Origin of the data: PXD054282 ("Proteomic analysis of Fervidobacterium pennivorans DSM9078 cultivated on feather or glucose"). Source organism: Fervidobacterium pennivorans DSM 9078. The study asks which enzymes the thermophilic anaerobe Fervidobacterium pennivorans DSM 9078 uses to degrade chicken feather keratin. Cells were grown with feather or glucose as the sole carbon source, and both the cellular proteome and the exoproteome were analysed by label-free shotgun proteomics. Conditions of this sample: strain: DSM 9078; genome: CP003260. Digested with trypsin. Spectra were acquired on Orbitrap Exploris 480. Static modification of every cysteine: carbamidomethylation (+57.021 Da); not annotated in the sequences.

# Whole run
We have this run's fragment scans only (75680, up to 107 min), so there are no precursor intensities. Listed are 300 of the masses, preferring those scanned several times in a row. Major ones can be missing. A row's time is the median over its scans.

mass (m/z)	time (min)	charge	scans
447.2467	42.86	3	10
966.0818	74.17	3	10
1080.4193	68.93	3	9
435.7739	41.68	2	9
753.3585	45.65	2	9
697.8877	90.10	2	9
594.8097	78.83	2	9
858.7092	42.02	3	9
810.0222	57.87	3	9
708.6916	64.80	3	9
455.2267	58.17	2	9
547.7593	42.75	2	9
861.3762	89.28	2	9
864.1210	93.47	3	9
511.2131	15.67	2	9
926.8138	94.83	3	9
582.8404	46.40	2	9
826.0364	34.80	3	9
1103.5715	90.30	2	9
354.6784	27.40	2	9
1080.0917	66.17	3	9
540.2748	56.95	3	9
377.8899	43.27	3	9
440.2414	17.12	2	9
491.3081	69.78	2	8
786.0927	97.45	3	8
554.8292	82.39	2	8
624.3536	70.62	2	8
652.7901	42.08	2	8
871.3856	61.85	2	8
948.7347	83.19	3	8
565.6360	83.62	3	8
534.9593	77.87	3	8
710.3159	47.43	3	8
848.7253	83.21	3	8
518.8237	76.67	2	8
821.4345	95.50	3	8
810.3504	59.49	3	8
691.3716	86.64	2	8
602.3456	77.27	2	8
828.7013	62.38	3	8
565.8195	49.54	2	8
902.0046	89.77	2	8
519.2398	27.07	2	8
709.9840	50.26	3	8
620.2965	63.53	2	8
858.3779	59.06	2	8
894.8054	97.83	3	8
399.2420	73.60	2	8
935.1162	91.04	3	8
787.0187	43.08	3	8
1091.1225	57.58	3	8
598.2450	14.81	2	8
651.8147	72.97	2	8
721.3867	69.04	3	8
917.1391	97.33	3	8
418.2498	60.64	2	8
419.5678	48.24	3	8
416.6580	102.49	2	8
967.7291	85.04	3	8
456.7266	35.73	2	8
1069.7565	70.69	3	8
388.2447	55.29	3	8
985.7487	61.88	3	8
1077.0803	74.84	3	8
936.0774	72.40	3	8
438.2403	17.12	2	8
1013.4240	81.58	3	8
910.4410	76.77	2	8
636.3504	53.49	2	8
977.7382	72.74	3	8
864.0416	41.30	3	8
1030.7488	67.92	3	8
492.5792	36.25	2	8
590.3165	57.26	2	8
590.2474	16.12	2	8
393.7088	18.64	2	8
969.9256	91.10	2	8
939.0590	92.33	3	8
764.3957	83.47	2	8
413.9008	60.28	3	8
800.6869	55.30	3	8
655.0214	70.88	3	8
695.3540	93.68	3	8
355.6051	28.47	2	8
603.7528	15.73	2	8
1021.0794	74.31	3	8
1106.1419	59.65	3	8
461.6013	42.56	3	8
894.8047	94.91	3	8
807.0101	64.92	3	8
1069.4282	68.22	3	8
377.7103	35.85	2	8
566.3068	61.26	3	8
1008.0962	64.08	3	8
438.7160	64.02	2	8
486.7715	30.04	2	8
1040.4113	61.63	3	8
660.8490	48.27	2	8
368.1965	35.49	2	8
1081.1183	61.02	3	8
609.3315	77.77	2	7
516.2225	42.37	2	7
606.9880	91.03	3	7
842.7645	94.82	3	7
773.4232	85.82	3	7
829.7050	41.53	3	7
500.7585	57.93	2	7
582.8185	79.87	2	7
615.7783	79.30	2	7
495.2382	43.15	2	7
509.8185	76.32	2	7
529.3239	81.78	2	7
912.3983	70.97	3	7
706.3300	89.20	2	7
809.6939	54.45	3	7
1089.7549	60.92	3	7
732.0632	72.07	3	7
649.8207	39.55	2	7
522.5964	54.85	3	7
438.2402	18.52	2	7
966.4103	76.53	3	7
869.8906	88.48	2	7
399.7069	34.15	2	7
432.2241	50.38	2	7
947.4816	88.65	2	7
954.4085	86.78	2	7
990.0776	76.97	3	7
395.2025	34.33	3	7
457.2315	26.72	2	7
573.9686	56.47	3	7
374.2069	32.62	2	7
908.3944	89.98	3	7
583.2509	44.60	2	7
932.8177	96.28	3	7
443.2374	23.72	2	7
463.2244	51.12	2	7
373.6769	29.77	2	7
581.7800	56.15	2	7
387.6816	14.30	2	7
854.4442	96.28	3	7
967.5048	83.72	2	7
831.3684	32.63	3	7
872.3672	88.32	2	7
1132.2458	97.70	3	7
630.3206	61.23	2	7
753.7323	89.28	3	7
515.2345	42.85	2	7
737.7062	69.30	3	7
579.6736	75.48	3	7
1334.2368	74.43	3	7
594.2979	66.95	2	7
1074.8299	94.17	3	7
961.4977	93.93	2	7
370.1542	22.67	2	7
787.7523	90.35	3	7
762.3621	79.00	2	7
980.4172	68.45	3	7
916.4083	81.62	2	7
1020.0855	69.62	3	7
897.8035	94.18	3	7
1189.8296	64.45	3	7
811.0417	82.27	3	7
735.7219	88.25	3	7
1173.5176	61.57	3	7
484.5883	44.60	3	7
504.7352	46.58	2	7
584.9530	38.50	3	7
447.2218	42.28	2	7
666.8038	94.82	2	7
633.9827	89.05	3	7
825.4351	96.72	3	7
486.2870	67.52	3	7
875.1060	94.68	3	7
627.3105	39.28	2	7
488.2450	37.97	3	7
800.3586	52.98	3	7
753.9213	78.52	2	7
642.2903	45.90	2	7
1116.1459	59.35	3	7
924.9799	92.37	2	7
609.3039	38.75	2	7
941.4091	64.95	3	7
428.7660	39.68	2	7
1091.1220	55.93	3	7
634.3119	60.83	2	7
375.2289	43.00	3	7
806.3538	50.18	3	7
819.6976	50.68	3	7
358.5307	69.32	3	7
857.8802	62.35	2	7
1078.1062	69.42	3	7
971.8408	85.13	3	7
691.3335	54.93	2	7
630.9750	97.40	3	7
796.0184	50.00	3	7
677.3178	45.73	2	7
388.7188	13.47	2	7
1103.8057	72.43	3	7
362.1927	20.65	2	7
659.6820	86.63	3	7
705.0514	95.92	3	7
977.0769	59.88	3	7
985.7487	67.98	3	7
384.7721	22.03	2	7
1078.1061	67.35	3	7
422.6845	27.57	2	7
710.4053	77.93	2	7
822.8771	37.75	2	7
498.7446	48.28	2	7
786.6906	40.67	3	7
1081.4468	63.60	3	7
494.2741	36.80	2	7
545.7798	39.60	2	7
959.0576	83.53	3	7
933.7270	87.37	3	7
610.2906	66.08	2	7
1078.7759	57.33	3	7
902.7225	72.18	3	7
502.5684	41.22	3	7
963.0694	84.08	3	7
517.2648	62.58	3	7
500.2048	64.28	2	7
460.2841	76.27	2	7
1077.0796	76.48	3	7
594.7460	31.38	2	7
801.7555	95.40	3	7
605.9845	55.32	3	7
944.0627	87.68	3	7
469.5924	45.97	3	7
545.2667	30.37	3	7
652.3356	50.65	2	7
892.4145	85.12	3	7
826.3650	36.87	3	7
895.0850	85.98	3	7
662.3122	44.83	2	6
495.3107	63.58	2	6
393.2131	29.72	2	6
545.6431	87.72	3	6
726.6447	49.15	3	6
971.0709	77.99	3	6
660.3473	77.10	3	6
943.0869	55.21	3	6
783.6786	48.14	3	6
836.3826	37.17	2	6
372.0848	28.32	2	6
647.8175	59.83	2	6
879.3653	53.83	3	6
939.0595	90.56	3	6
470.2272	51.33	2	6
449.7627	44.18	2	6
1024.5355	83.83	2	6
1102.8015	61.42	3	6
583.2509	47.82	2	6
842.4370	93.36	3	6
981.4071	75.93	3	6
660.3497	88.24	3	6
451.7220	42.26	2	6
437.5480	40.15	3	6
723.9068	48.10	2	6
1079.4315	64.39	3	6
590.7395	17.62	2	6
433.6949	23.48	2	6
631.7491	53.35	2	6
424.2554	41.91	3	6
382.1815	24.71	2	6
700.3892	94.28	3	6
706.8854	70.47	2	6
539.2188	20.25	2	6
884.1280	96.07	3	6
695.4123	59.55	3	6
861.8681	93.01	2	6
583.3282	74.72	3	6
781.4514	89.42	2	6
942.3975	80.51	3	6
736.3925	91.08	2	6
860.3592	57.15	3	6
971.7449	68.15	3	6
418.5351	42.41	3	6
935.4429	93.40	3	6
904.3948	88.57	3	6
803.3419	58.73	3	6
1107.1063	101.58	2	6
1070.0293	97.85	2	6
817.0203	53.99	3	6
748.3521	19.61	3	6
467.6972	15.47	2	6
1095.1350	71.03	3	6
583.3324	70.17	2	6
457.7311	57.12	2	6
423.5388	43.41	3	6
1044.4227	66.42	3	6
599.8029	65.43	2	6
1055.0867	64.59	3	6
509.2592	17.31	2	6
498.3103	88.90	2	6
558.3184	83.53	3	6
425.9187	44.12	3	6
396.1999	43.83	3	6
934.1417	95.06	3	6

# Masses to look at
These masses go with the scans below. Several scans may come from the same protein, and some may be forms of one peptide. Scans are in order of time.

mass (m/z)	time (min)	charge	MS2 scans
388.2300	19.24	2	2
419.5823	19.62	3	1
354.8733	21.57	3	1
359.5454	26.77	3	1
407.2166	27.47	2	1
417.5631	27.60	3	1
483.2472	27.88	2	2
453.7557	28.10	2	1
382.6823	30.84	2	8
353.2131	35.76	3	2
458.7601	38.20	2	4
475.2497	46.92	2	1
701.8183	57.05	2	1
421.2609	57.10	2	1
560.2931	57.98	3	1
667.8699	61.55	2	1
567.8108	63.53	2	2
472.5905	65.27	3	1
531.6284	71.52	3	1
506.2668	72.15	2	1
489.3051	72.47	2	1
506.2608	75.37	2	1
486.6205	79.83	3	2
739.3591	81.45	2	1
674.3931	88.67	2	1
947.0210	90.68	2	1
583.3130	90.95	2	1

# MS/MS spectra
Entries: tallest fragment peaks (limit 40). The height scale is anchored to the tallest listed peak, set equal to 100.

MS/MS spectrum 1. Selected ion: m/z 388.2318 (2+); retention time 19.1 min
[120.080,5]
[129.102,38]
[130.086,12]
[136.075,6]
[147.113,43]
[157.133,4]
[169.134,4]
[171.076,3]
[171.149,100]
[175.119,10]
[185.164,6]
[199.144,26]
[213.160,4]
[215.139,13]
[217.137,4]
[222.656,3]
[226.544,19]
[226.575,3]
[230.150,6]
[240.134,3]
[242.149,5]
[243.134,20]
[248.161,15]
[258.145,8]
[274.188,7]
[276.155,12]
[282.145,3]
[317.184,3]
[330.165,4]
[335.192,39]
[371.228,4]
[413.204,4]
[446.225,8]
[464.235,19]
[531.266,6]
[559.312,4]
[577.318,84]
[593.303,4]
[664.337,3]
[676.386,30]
Putative peptide: VVLESTK (very high, 98%)
Fragment annotation: y1-H2O 129.102; y1-NH3 130.086; y1 147.113; a2 171.149; int(VL-CO) 185.164; b2 199.144; int(VL) 213.160; int(LE-CO) 215.139; y2-H2O 230.150; int(LE) 243.134; y2 248.161; y3-H2O 317.184; int(LES) 330.165; y3 335.192; y4-H2O 446.225; y4 464.235; y5-H2O 559.312; y5 577.318; y6 676.386

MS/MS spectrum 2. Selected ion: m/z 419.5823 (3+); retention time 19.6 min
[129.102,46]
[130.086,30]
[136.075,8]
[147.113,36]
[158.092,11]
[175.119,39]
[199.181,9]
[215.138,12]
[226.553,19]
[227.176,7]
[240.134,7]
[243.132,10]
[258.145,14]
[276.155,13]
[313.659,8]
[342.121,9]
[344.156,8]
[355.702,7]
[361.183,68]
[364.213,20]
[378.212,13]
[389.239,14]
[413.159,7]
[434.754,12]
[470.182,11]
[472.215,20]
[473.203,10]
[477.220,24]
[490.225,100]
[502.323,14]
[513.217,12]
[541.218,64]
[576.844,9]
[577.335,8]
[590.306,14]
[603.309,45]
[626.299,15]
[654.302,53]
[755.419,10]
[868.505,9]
Putative peptide: NKRNELILEK (high, 90%)
Fragment annotation: y1-H2O 129.102; y1-NH3 130.086; y1 147.113; y2-H2O 258.145; y2 276.155; y6-NH3++ 364.213; b6++ 378.212; y3 389.239; b7++ 434.754; y4 502.323; b6 755.419; b7 868.505
Probably mixed in: M[+15.9949]GHAGAIIEGER [z=3] - y1 175.119; b3 342.121; y3 361.183; b4 413.159; b5 470.182; y4 490.225; b6 541.218; y5 603.309; b7 654.302

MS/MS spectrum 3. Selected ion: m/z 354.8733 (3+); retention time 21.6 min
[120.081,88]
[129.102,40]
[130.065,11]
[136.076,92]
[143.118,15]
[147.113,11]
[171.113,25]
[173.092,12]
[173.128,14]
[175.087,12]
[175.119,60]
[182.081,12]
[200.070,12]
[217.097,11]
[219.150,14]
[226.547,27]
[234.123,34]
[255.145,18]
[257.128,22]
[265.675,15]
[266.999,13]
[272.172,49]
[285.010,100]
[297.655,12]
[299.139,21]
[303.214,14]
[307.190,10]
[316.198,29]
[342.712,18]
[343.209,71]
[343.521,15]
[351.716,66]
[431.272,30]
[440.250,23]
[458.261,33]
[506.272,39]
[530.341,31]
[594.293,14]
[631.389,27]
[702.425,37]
Putative peptide: NFVATVQKR (very high, 99%)
Fragment annotation: imm F 120.081; int(VA-CO) 143.118; int(VA) 171.113; int(AT) 173.092; y1 175.119; a2 234.123; y4++ 265.675; y2 303.214; y5-H2O++ 307.190; y5++ 316.198; y6-H2O++ 342.712; y6++ 351.716; y3 431.272; y4 530.341; y5 631.389; y6 702.425

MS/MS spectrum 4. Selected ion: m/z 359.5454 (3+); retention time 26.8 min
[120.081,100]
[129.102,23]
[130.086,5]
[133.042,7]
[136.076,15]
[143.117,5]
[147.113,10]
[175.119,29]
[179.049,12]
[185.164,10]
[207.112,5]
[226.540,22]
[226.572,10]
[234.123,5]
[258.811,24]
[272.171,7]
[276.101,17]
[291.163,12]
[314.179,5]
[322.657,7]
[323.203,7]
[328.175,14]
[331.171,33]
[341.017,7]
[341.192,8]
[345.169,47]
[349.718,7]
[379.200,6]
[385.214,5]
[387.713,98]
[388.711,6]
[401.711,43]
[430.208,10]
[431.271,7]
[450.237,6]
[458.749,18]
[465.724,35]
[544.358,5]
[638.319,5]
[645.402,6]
Putative peptide: NFVATIQKR (low, 60%)
Fragment annotation: imm F 120.081; y1 175.119; a2 234.123; y5++ 323.203; y6-H2O++ 349.718; y3 431.271; y4 544.358; y5 645.402

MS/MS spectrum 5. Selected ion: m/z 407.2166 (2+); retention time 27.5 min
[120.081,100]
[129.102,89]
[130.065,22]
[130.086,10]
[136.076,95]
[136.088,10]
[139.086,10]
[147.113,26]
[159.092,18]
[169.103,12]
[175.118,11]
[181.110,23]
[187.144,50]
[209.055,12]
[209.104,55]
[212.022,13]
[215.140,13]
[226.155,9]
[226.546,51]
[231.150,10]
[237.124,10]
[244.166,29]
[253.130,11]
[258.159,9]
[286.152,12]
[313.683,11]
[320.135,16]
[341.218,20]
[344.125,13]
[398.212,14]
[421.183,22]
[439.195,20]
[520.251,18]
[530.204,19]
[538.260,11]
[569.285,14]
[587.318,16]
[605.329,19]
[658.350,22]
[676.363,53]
Putative peptide: no peptide assigned

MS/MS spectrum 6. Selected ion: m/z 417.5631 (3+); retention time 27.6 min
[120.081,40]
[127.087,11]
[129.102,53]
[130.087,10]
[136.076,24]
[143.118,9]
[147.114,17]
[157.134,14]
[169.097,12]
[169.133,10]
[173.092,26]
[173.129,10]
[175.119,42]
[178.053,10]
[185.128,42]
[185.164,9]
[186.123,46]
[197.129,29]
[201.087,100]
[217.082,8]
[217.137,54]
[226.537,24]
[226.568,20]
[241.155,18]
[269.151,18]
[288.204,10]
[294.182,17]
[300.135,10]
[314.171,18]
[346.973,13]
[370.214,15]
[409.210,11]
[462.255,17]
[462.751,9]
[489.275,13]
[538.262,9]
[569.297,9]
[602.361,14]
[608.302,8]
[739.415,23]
Putative peptide: ITDVNKEYLR (low, 55%)
Fragment annotation: imm Y 136.076; y1 175.119; b2-H2O 197.129; y2 288.204; y9++ 569.297

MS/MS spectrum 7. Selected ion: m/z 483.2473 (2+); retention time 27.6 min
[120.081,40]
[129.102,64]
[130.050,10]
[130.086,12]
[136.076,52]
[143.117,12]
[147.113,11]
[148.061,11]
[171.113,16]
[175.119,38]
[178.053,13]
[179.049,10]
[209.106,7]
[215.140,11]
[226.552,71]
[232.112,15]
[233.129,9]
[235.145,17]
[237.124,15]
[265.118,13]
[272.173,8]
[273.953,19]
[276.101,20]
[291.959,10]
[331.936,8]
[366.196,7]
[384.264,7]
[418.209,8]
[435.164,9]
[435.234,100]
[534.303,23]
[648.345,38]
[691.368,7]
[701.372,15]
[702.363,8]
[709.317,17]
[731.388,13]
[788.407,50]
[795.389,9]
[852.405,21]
Putative peptide: LGM[+15.9949]NVPYR (very high, 99%)
Fragment annotation: imm Y 136.076; a2 143.117; b2 171.113; y1 175.119; y3-NH3 418.209; y3 435.234; y4 534.303; y5 648.345; y6-CH4SO 731.388; y7-CH4SO 788.407; y6 795.389; y7 852.405

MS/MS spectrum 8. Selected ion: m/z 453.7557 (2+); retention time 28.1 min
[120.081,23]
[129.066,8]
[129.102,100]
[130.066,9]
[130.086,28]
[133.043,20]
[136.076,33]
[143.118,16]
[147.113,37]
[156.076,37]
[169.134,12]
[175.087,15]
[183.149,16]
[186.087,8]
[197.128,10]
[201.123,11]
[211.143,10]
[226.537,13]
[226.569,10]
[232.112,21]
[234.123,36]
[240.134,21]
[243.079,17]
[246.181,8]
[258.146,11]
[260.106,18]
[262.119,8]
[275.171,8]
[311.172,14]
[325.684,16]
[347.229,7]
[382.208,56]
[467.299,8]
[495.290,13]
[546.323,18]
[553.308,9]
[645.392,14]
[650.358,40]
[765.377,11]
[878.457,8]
Against scan 3, this peptide measures about 156.10 Da lighter. Moved by the same mass: that scan's y2 to 147.113 (y1 here), y3 to 275.171 (y2 here), y6 to 546.323 (y5 here).
Putative peptide: NFVATVQK (very high, 98%)
Fragment annotation: imm F 120.081; y1-H2O 129.102; y1-NH3 130.086; y1 147.113; a2 234.123; y2-NH3 258.146; b2 262.119; y2 275.171; y5 546.323; y6 645.392

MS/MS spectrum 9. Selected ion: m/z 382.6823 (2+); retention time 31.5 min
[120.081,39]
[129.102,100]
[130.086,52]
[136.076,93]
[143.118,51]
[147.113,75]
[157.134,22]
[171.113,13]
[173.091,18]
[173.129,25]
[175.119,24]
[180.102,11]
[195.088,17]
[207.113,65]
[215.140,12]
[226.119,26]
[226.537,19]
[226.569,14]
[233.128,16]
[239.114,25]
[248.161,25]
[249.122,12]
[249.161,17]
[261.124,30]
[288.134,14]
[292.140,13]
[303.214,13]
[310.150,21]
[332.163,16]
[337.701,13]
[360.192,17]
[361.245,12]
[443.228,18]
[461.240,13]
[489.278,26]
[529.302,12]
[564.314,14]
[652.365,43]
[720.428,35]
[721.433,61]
Putative peptide: unassigned

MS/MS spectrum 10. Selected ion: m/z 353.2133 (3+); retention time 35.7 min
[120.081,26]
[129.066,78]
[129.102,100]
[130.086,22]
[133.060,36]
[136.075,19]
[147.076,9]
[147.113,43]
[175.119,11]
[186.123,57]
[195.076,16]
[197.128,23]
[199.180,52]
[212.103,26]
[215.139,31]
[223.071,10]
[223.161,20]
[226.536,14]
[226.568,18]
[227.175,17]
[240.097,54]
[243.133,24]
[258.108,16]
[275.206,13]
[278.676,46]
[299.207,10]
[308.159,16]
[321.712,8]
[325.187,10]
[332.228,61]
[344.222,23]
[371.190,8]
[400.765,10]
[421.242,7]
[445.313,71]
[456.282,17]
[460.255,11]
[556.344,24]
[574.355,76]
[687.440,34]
Putative peptide: EQLLELGKK (very high, 99%)
Fragment annotation: y1-H2O 129.102; y1-NH3 130.086; y1 147.113; int(GK) 186.123; int(LL-CO) 199.180; int(LE-CO) 215.139; y4++ 223.161; int(LL) 227.175; b2-H2O 240.097; int(LE) 243.133; b2 258.108; y2 275.206; y5-H2O++ 278.676; int(LGK) 299.207; y3 332.228; y6++ 344.222; b3 371.190; y7++ 400.765; y4 445.313; y8-NH3++ 456.282; y5-H2O 556.344; y5 574.355; y6 687.440

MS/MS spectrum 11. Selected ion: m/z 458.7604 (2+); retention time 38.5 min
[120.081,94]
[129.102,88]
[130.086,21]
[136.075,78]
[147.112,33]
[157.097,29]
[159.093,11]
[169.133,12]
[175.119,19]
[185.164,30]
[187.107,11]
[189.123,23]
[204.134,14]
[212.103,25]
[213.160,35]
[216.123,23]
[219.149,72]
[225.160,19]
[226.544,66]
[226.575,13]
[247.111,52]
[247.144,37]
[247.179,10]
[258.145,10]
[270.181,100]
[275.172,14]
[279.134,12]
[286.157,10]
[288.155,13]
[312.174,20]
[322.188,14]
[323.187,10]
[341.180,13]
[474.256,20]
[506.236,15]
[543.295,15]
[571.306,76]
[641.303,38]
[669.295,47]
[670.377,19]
Putative peptide: FVVPPETK (moderate, 80%)
Fragment annotation: imm F 120.081; y1-H2O 129.102; y1-NH3 130.086; y1 147.112; a2 219.149; b2 247.144; y5++ 286.157; y4 474.256; y5 571.306; y6 670.377

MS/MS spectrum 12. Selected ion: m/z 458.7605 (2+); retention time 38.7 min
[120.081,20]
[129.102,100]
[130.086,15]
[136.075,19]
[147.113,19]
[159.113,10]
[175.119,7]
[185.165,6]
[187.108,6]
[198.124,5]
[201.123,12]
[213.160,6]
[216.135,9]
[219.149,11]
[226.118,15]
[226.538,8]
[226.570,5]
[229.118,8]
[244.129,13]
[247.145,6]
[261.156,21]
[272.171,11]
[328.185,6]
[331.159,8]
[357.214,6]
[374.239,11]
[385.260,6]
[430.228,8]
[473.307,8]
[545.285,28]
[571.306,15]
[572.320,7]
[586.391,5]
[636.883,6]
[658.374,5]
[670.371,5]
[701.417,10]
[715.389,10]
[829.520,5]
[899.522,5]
Putative peptide: TVNEVLNK (high, 90%)
Fragment annotation: y1-H2O 129.102; y1-NH3 130.086; y1 147.113; b2 201.123; y2-NH3 244.129; y2 261.156; y3-NH3 357.214; y3 374.239; y4 473.307

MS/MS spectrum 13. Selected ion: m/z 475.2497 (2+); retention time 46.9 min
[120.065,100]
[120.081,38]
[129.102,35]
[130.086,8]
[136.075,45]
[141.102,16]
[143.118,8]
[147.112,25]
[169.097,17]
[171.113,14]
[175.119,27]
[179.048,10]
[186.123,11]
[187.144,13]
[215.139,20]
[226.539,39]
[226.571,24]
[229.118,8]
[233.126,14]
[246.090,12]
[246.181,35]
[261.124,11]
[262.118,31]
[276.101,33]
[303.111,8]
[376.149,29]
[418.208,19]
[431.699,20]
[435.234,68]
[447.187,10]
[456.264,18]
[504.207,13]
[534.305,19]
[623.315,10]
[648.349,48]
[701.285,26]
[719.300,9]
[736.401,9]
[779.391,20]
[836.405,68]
Against scan 7, the neutral mass is about 16.00 Da lighter. The peaks in common include scan 7's b2, y1, y3, y4 and y5. Moved by the same mass: scan 7's y6 to 779.391, y7 to 836.405.
Putative peptide: LGMNVPYR (very high, 99%)
Fragment annotation: imm Y 136.075; a2 143.118; b2 171.113; y1 175.119; int(GMN) 303.111; y3-NH3 418.208; y3 435.234; y4 534.305; y5 648.349; y6 779.391; y7 836.405

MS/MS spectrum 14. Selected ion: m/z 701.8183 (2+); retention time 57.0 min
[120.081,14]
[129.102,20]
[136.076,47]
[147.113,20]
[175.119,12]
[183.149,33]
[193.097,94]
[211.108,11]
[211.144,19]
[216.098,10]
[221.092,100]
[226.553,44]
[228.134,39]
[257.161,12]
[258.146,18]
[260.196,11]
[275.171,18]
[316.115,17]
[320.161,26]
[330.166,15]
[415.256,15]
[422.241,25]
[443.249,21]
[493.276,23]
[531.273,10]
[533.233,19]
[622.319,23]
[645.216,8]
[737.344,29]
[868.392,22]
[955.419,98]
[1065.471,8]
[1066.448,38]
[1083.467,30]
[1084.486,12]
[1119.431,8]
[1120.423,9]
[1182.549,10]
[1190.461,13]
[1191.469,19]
Putative peptide: GYVQSMDEAFQK (very high, 99%)
Fragment annotation: imm F 120.081; y1-H2O 129.102; imm Y 136.076; y1 147.113; a2 193.097; int(QS) 216.098; b2 221.092; int(VQ) 228.134; y2-H2O 257.161; y2-NH3 258.146; y2 275.171; int(DEA) 316.115; b3 320.161; y3 422.241; y4 493.276; y9-H2O++ 533.233; y5 622.319; y6 737.344; y7 868.392; y8 955.419; y9-H2O 1065.471; y9-NH3 1066.448; y9 1083.467; y10 1182.549

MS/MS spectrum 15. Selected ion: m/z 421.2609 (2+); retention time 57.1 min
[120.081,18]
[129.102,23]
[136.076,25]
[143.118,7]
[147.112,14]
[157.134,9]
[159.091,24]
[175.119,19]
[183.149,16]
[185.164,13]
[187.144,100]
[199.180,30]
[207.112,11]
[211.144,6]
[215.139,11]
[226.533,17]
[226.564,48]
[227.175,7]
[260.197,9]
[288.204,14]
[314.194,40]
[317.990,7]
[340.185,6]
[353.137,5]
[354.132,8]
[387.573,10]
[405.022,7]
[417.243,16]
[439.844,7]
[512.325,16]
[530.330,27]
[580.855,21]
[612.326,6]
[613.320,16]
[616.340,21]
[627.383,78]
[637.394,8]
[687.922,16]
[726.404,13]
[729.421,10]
Putative peptide: TLIPEIR (low, 40%); alternatively TLPLELR (very low, 20%)
Different peptides fit this precursor.
Fragment annotation (best match): y1 175.119; a2 187.144; b2 215.139; y2 288.204; y5++ 314.194; int(IPE) 340.185; y3 417.243; y5 627.383

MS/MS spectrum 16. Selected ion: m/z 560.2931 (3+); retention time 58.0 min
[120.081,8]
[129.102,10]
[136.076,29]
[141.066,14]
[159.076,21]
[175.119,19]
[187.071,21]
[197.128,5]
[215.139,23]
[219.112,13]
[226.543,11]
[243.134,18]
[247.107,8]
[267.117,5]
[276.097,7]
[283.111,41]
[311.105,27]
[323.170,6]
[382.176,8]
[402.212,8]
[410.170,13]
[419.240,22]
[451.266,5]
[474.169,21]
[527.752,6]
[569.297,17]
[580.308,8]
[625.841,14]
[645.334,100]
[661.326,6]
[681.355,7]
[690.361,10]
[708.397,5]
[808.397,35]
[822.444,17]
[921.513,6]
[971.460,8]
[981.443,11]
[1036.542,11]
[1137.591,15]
Putative peptide: GELEITDVNKEYLR (very high, 99%)
Fragment annotation: imm Y 136.076; a2 159.076; y1 175.119; b2 187.071; y3 451.266; y9++ 569.297; y4 580.308; y10++ 625.841; y11-H2O++ 681.355; y11++ 690.361; y5 708.397; y6 822.444; y7 921.513; b9 971.460; y8 1036.542; y9 1137.591
Probably mixed in: M[+15.9949]YYPEPFR [z=2] - b2 311.105; y3 419.240; b3 474.169; y5 645.334; y6 808.397

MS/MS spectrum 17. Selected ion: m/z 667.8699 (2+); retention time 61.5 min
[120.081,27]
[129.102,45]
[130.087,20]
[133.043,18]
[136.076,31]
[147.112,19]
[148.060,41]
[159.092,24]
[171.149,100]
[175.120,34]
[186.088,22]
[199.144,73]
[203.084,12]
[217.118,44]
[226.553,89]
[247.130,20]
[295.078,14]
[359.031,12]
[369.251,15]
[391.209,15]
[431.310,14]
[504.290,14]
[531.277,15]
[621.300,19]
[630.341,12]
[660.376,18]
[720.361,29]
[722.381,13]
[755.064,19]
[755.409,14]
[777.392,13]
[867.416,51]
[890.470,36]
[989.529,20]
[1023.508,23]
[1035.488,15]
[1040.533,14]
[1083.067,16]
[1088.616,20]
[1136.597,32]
Putative peptide: no reliable match

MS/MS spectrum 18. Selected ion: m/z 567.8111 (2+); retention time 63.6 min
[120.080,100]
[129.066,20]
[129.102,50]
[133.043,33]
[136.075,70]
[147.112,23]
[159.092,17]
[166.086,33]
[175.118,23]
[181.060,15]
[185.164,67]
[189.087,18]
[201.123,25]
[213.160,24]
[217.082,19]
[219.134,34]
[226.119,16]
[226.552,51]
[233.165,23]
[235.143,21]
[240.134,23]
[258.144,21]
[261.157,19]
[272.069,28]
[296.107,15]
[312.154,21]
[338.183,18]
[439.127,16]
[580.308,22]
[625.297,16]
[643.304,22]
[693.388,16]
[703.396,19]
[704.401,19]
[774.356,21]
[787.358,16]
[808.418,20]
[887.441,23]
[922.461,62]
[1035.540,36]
Putative peptide: VLNDLIEYR (very high, 99%)
Fragment annotation: imm Y 136.075; y1 175.118; a2 185.164; b2 213.160; y2 338.183; y4 580.308; y5 693.388; y6 808.418; y7 922.461; y8 1035.540

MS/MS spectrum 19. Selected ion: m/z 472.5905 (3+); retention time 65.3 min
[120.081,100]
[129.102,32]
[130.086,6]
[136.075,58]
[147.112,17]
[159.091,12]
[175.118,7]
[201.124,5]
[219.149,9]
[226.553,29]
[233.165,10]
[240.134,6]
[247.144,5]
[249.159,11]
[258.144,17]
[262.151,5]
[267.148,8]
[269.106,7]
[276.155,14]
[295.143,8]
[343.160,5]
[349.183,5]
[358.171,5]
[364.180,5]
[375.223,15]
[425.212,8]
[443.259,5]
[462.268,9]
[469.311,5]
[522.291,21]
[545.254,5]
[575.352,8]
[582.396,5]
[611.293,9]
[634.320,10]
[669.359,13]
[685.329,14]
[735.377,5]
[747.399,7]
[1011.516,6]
Putative peptide: YLKDGGLFFVEK (very high, 99%)
Fragment annotation: imm F 120.081; y1-H2O 129.102; y1-NH3 130.086; imm Y 136.075; y1 147.112; int(FV-CO) 219.149; int(FV) 247.144; a2 249.159; y2-H2O 258.144; int(FF-CO) 267.148; y2 276.155; int(FF) 295.143; int(DGGL) 343.160; int(KDGG) 358.171; y3 375.223; y4 522.291; b6 634.320; y5 669.359; b7 747.399; y9 1011.516

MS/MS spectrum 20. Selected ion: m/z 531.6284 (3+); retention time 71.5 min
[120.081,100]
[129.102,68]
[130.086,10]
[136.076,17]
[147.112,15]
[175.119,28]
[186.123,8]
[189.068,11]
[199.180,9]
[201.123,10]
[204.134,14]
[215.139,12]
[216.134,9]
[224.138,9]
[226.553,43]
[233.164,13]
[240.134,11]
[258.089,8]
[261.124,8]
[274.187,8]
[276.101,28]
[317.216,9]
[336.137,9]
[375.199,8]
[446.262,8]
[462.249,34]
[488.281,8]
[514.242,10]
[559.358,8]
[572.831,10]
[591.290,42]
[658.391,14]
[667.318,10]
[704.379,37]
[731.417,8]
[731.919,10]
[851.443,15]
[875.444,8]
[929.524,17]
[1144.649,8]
Putative peptide: MGFISKEQLLELGK (very high, 99%)
Fragment annotation: imm F 120.081; y1-H2O 129.102; y1-NH3 130.086; y1 147.112; y2-H2O 186.123; b2 189.068; y2 204.134; y3 317.216; b3 336.137; y4 446.262; y10++ 572.831; y13++ 731.417; y13++ isotope 731.919; y8 929.524; y10 1144.649
Probably mixed in: QKPMPYFLEGMVR [z=3] - y1 175.119; y2 274.187; y4 462.249; y5 591.290; y6 704.379; y7 851.443

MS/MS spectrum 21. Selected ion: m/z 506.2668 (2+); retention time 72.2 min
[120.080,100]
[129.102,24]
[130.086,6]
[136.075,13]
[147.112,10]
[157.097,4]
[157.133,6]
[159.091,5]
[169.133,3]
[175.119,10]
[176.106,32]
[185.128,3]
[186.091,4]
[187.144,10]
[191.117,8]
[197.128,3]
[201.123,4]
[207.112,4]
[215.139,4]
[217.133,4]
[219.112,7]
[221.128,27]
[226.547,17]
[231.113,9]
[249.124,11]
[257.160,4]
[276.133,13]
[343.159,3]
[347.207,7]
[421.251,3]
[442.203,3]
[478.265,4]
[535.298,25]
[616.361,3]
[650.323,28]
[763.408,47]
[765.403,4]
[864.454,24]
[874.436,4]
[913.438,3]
Putative peptide: FTLDNFVR (very high, 99%)
Fragment annotation: imm F 120.080; y1 175.119; int(TL-CO) 187.144; int(TL-H2O) 197.128; int(TL) 215.139; a2 221.128; b2-H2O 231.113; b2 249.124; y2-NH3 257.160; int(LDN) 343.159; y3 421.251; y4 535.298; y5 650.323; y6 763.408; y7 864.454

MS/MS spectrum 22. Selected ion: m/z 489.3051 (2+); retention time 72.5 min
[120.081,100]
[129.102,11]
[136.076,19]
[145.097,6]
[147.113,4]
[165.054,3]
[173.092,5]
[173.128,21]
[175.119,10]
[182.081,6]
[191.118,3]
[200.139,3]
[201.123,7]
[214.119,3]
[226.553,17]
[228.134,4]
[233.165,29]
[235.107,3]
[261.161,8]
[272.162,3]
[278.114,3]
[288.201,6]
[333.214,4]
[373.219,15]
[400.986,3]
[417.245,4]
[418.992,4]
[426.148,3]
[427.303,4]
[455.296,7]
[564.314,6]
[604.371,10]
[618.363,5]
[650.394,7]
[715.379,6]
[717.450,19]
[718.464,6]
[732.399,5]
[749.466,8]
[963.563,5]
Putative peptide: FIISALSVK (high, 95%)
Fragment annotation: imm F 120.081; y1-H2O 129.102; y1 147.113; int(IS-CO) 173.128; int(IS) 201.123; a2 233.165; b2 261.161; int(ISA) 272.162; y3 333.214; y6 604.371; y7 717.450

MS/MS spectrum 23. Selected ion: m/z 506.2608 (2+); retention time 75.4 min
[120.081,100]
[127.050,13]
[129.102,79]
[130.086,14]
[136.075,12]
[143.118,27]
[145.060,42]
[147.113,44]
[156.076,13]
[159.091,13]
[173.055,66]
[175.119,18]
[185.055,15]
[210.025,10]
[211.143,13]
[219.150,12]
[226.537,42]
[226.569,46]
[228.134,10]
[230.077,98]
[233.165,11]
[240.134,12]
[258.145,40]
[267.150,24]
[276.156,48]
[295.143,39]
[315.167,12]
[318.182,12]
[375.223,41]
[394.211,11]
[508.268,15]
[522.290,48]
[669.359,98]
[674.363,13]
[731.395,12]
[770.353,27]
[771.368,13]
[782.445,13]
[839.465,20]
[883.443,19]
Relative to scan 19, this peptide measures about 404.24 Da lighter. Shared peaks include that scan's y1, y2, y3, y4 and y5. Shifted by that mass: that scan's b6 to 230.077 (b3 here).
Putative peptide: DGGLFFVEK (very high, 99%)
Fragment annotation: imm F 120.081; y1-H2O 129.102; y1-NH3 130.086; a2 145.060; y1 147.113; b2 173.055; int(GGL) 228.134; b3 230.077; y2-H2O 258.145; int(FF-CO) 267.150; y2 276.156; int(FF) 295.143; int(GLF) 318.182; y3 375.223; int(FFV) 394.211; y4 522.290; y5 669.359; y6 782.445; y7 839.465

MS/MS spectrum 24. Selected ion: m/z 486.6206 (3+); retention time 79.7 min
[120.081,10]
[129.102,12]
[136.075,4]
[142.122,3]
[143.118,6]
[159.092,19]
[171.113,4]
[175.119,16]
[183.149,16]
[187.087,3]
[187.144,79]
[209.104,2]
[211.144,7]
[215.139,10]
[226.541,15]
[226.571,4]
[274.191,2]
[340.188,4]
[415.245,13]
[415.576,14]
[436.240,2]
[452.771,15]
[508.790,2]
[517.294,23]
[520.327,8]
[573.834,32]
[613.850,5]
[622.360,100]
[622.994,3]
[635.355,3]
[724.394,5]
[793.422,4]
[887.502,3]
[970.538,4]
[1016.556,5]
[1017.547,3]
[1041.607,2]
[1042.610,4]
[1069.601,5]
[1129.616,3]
Putative peptide: TLPLELRDFVVR (very high, 99%)
Fragment annotation: imm F 120.081; y1 175.119; int(LP-CO) 183.149; a2 187.144; int(LP) 211.144; b2 215.139; y2 274.191; int(PLE) 340.188; y10+++ 415.245; y10+++ isotope 415.576; y7++ 452.771; y8++ 517.294; y4 520.327; y9++ 573.834; y10-NH3++ 613.850; y10++ 622.360; y5 635.355; int(PLELRD) 724.394; y7-NH3 887.502; y8-NH3 1016.556

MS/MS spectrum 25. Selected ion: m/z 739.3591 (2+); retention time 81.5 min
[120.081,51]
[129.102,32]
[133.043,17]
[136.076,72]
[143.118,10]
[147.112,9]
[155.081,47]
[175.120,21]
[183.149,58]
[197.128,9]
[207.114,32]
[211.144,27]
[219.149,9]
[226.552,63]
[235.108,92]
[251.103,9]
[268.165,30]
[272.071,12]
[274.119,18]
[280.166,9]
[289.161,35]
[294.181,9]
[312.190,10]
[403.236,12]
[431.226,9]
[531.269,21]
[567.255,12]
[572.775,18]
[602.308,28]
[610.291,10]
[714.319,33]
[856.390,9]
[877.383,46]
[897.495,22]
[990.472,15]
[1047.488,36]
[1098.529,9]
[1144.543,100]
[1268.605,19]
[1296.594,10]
Putative peptide: YAVPGLYFYDNR (very high, 99%)
Fragment annotation: imm F 120.081; imm Y 136.076; int(PG) 155.081; y1 175.120; int(VP) 197.128; a2 207.114; b2 235.108; int(AVP) 268.165; y2 289.161; a4 403.236; b4 431.226; y4 567.255; y9++ 572.775; y5 714.319; y6 877.383; y7 990.472; y8 1047.488; y9 1144.543

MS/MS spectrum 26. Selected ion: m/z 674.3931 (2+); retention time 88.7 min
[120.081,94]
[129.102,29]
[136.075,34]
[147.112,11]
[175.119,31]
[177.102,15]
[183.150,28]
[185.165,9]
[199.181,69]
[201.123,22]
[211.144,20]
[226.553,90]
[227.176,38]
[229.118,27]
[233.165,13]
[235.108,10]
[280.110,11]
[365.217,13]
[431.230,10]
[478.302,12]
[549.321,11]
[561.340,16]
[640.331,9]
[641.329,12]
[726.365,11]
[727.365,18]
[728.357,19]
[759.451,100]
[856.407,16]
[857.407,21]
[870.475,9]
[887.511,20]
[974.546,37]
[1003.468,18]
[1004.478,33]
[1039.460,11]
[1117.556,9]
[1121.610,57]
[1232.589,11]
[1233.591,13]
Putative peptide: LIFSQPINFIR (very high, 98%)
Fragment annotation: imm F 120.081; y1 175.119; int(PI-CO) 183.150; a2 199.181; int(PI) 211.144; b2 227.176; int(FS) 235.108; y6 759.451; y7 887.511; y8 974.546; y9 1121.610

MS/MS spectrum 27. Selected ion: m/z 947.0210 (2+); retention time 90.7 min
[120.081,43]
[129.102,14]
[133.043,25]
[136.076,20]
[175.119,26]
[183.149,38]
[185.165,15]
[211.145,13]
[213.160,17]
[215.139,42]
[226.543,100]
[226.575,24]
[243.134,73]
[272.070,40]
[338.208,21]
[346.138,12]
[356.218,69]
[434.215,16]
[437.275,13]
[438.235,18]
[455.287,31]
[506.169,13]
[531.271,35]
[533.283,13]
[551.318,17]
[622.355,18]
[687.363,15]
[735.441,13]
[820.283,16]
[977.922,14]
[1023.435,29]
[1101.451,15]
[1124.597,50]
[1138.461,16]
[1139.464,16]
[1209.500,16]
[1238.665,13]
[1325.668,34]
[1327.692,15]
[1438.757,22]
Putative peptide: EILVISNPEYLALYQK (very high, 99%)
Fragment annotation: y1-H2O 129.102; imm Y 136.076; int(LV-CO) 185.165; int(LV) 213.160; a2 215.139; b2 243.134; b3-H2O 338.208; b3 356.218; b4-H2O 437.275; y3 438.235; b4 455.287; y4 551.318; y5 622.355; y6 735.441; y9 1124.597; y11 1325.668; y12 1438.757

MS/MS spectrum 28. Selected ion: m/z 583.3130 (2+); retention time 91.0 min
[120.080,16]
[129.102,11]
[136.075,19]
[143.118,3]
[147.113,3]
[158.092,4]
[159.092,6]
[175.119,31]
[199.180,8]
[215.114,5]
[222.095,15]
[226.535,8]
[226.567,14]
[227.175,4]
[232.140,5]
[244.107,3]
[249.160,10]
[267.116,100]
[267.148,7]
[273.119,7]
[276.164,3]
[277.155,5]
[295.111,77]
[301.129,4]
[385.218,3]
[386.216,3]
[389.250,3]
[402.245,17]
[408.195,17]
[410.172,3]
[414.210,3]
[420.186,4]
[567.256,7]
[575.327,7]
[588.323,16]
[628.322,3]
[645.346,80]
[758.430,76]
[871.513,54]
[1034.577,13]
Putative peptide: no confident match

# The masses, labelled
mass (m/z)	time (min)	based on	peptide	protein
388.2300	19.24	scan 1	VVLESTK	DUF112 domain-containing protein (H9U9V0)
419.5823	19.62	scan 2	NKRNELILEK	Metal-dependent phosphoesterase, PHP family (H9UC16)
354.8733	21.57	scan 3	NFVATVQKR	Glucose-1-phosphate thymidylyltransferase (H9UCG4)
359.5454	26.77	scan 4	NFVATIQKR (uncertain)	a variant or close relative of Glucose-1-phosphate thymidylyltransferase (H9UCG4), if the peptide is right
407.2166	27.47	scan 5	unlabelled	-
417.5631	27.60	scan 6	ITDVNKEYLR (uncertain)	Glucose-1-phosphate thymidylyltransferase (H9UCG4), if the peptide is right
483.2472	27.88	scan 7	LGM[+15.9949]NVPYR	Metal-dependent phosphoesterase, PHP family (H9UC16)
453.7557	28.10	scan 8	NFVATVQK	Glucose-1-phosphate thymidylyltransferase (H9UCG4)
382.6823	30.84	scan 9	unlabelled	-
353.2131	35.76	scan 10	EQLLELGKK	Glucose-1-phosphate thymidylyltransferase (H9UCG4)
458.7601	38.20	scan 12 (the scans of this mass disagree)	TVNEVLNK	-
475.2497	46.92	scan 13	LGMNVPYR	Metal-dependent phosphoesterase, PHP family (H9UC16)
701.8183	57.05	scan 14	GYVQSMDEAFQK	Metal-dependent phosphoesterase, PHP family (H9UC16)
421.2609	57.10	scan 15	TLIPEIR (only a guess)	-
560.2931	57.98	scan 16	GELEITDVNKEYLR	Glucose-1-phosphate thymidylyltransferase (H9UCG4)
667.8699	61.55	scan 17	unlabelled	-
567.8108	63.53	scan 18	VLNDLIEYR	Metal-dependent phosphoesterase, PHP family (H9UC16)
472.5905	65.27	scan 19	YLKDGGLFFVEK	Metal-dependent phosphoesterase, PHP family (H9UC16)
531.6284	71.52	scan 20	MGFISKEQLLELGK	a variant or close relative of Glucose-1-phosphate thymidylyltransferase (H9UCG4)
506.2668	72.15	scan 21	FTLDNFVR	Carbohydrate ABC transporter membrane protein 2, CUT1 family (H9UAN8)
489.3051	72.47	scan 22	FIISALSVK	DUF112 domain-containing protein (H9U9V0)
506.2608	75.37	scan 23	DGGLFFVEK	Metal-dependent phosphoesterase, PHP family (H9UC16)
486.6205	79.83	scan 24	TLPLELRDFVVR	Carbohydrate ABC transporter membrane protein 2, CUT1 family (H9UAN8)
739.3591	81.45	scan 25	YAVPGLYFYDNR	a variant or close relative of Glucose-1-phosphate thymidylyltransferase (H9UCG4)
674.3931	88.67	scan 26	LIFSQPINFIR	DUF112 domain-containing protein (H9U9V0)
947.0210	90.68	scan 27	EILVISNPEYLALYQK	Glucose-1-phosphate thymidylyltransferase (H9UCG4)
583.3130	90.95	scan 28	unlabelled	-

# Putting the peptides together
- Scans 1, 22 and 26: 3 peptides of DUF112 domain-containing protein (Ferpe_0138, H9U9V0). These scans cover residues 245-262 and 386-394 of its 504 residues. Scan 11 may belong here too.
- Scans 2, 7, 13, 14, 18, 19 and 23: 6 peptides of Metal-dependent phosphoesterase, PHP family (Ferpe_0949, H9UC16). These scans cover residues 90-108, 143-166 and 266-273 of its 283 residues.
- Scans 3, 8, 10, 16, 20, 25 and 27: 7 peptides of Glucose-1-phosphate thymidylyltransferase (Ferpe_1103, H9UCG4) or of its close relatives. Scans 4 and 6 may belong here too.
- Scans 21 and 24: 2 peptides of Carbohydrate ABC transporter membrane protein 2, CUT1 family (Ferpe_0441, H9UAN8). These scans cover residues 69-76 and 243-254 of its 309 residues.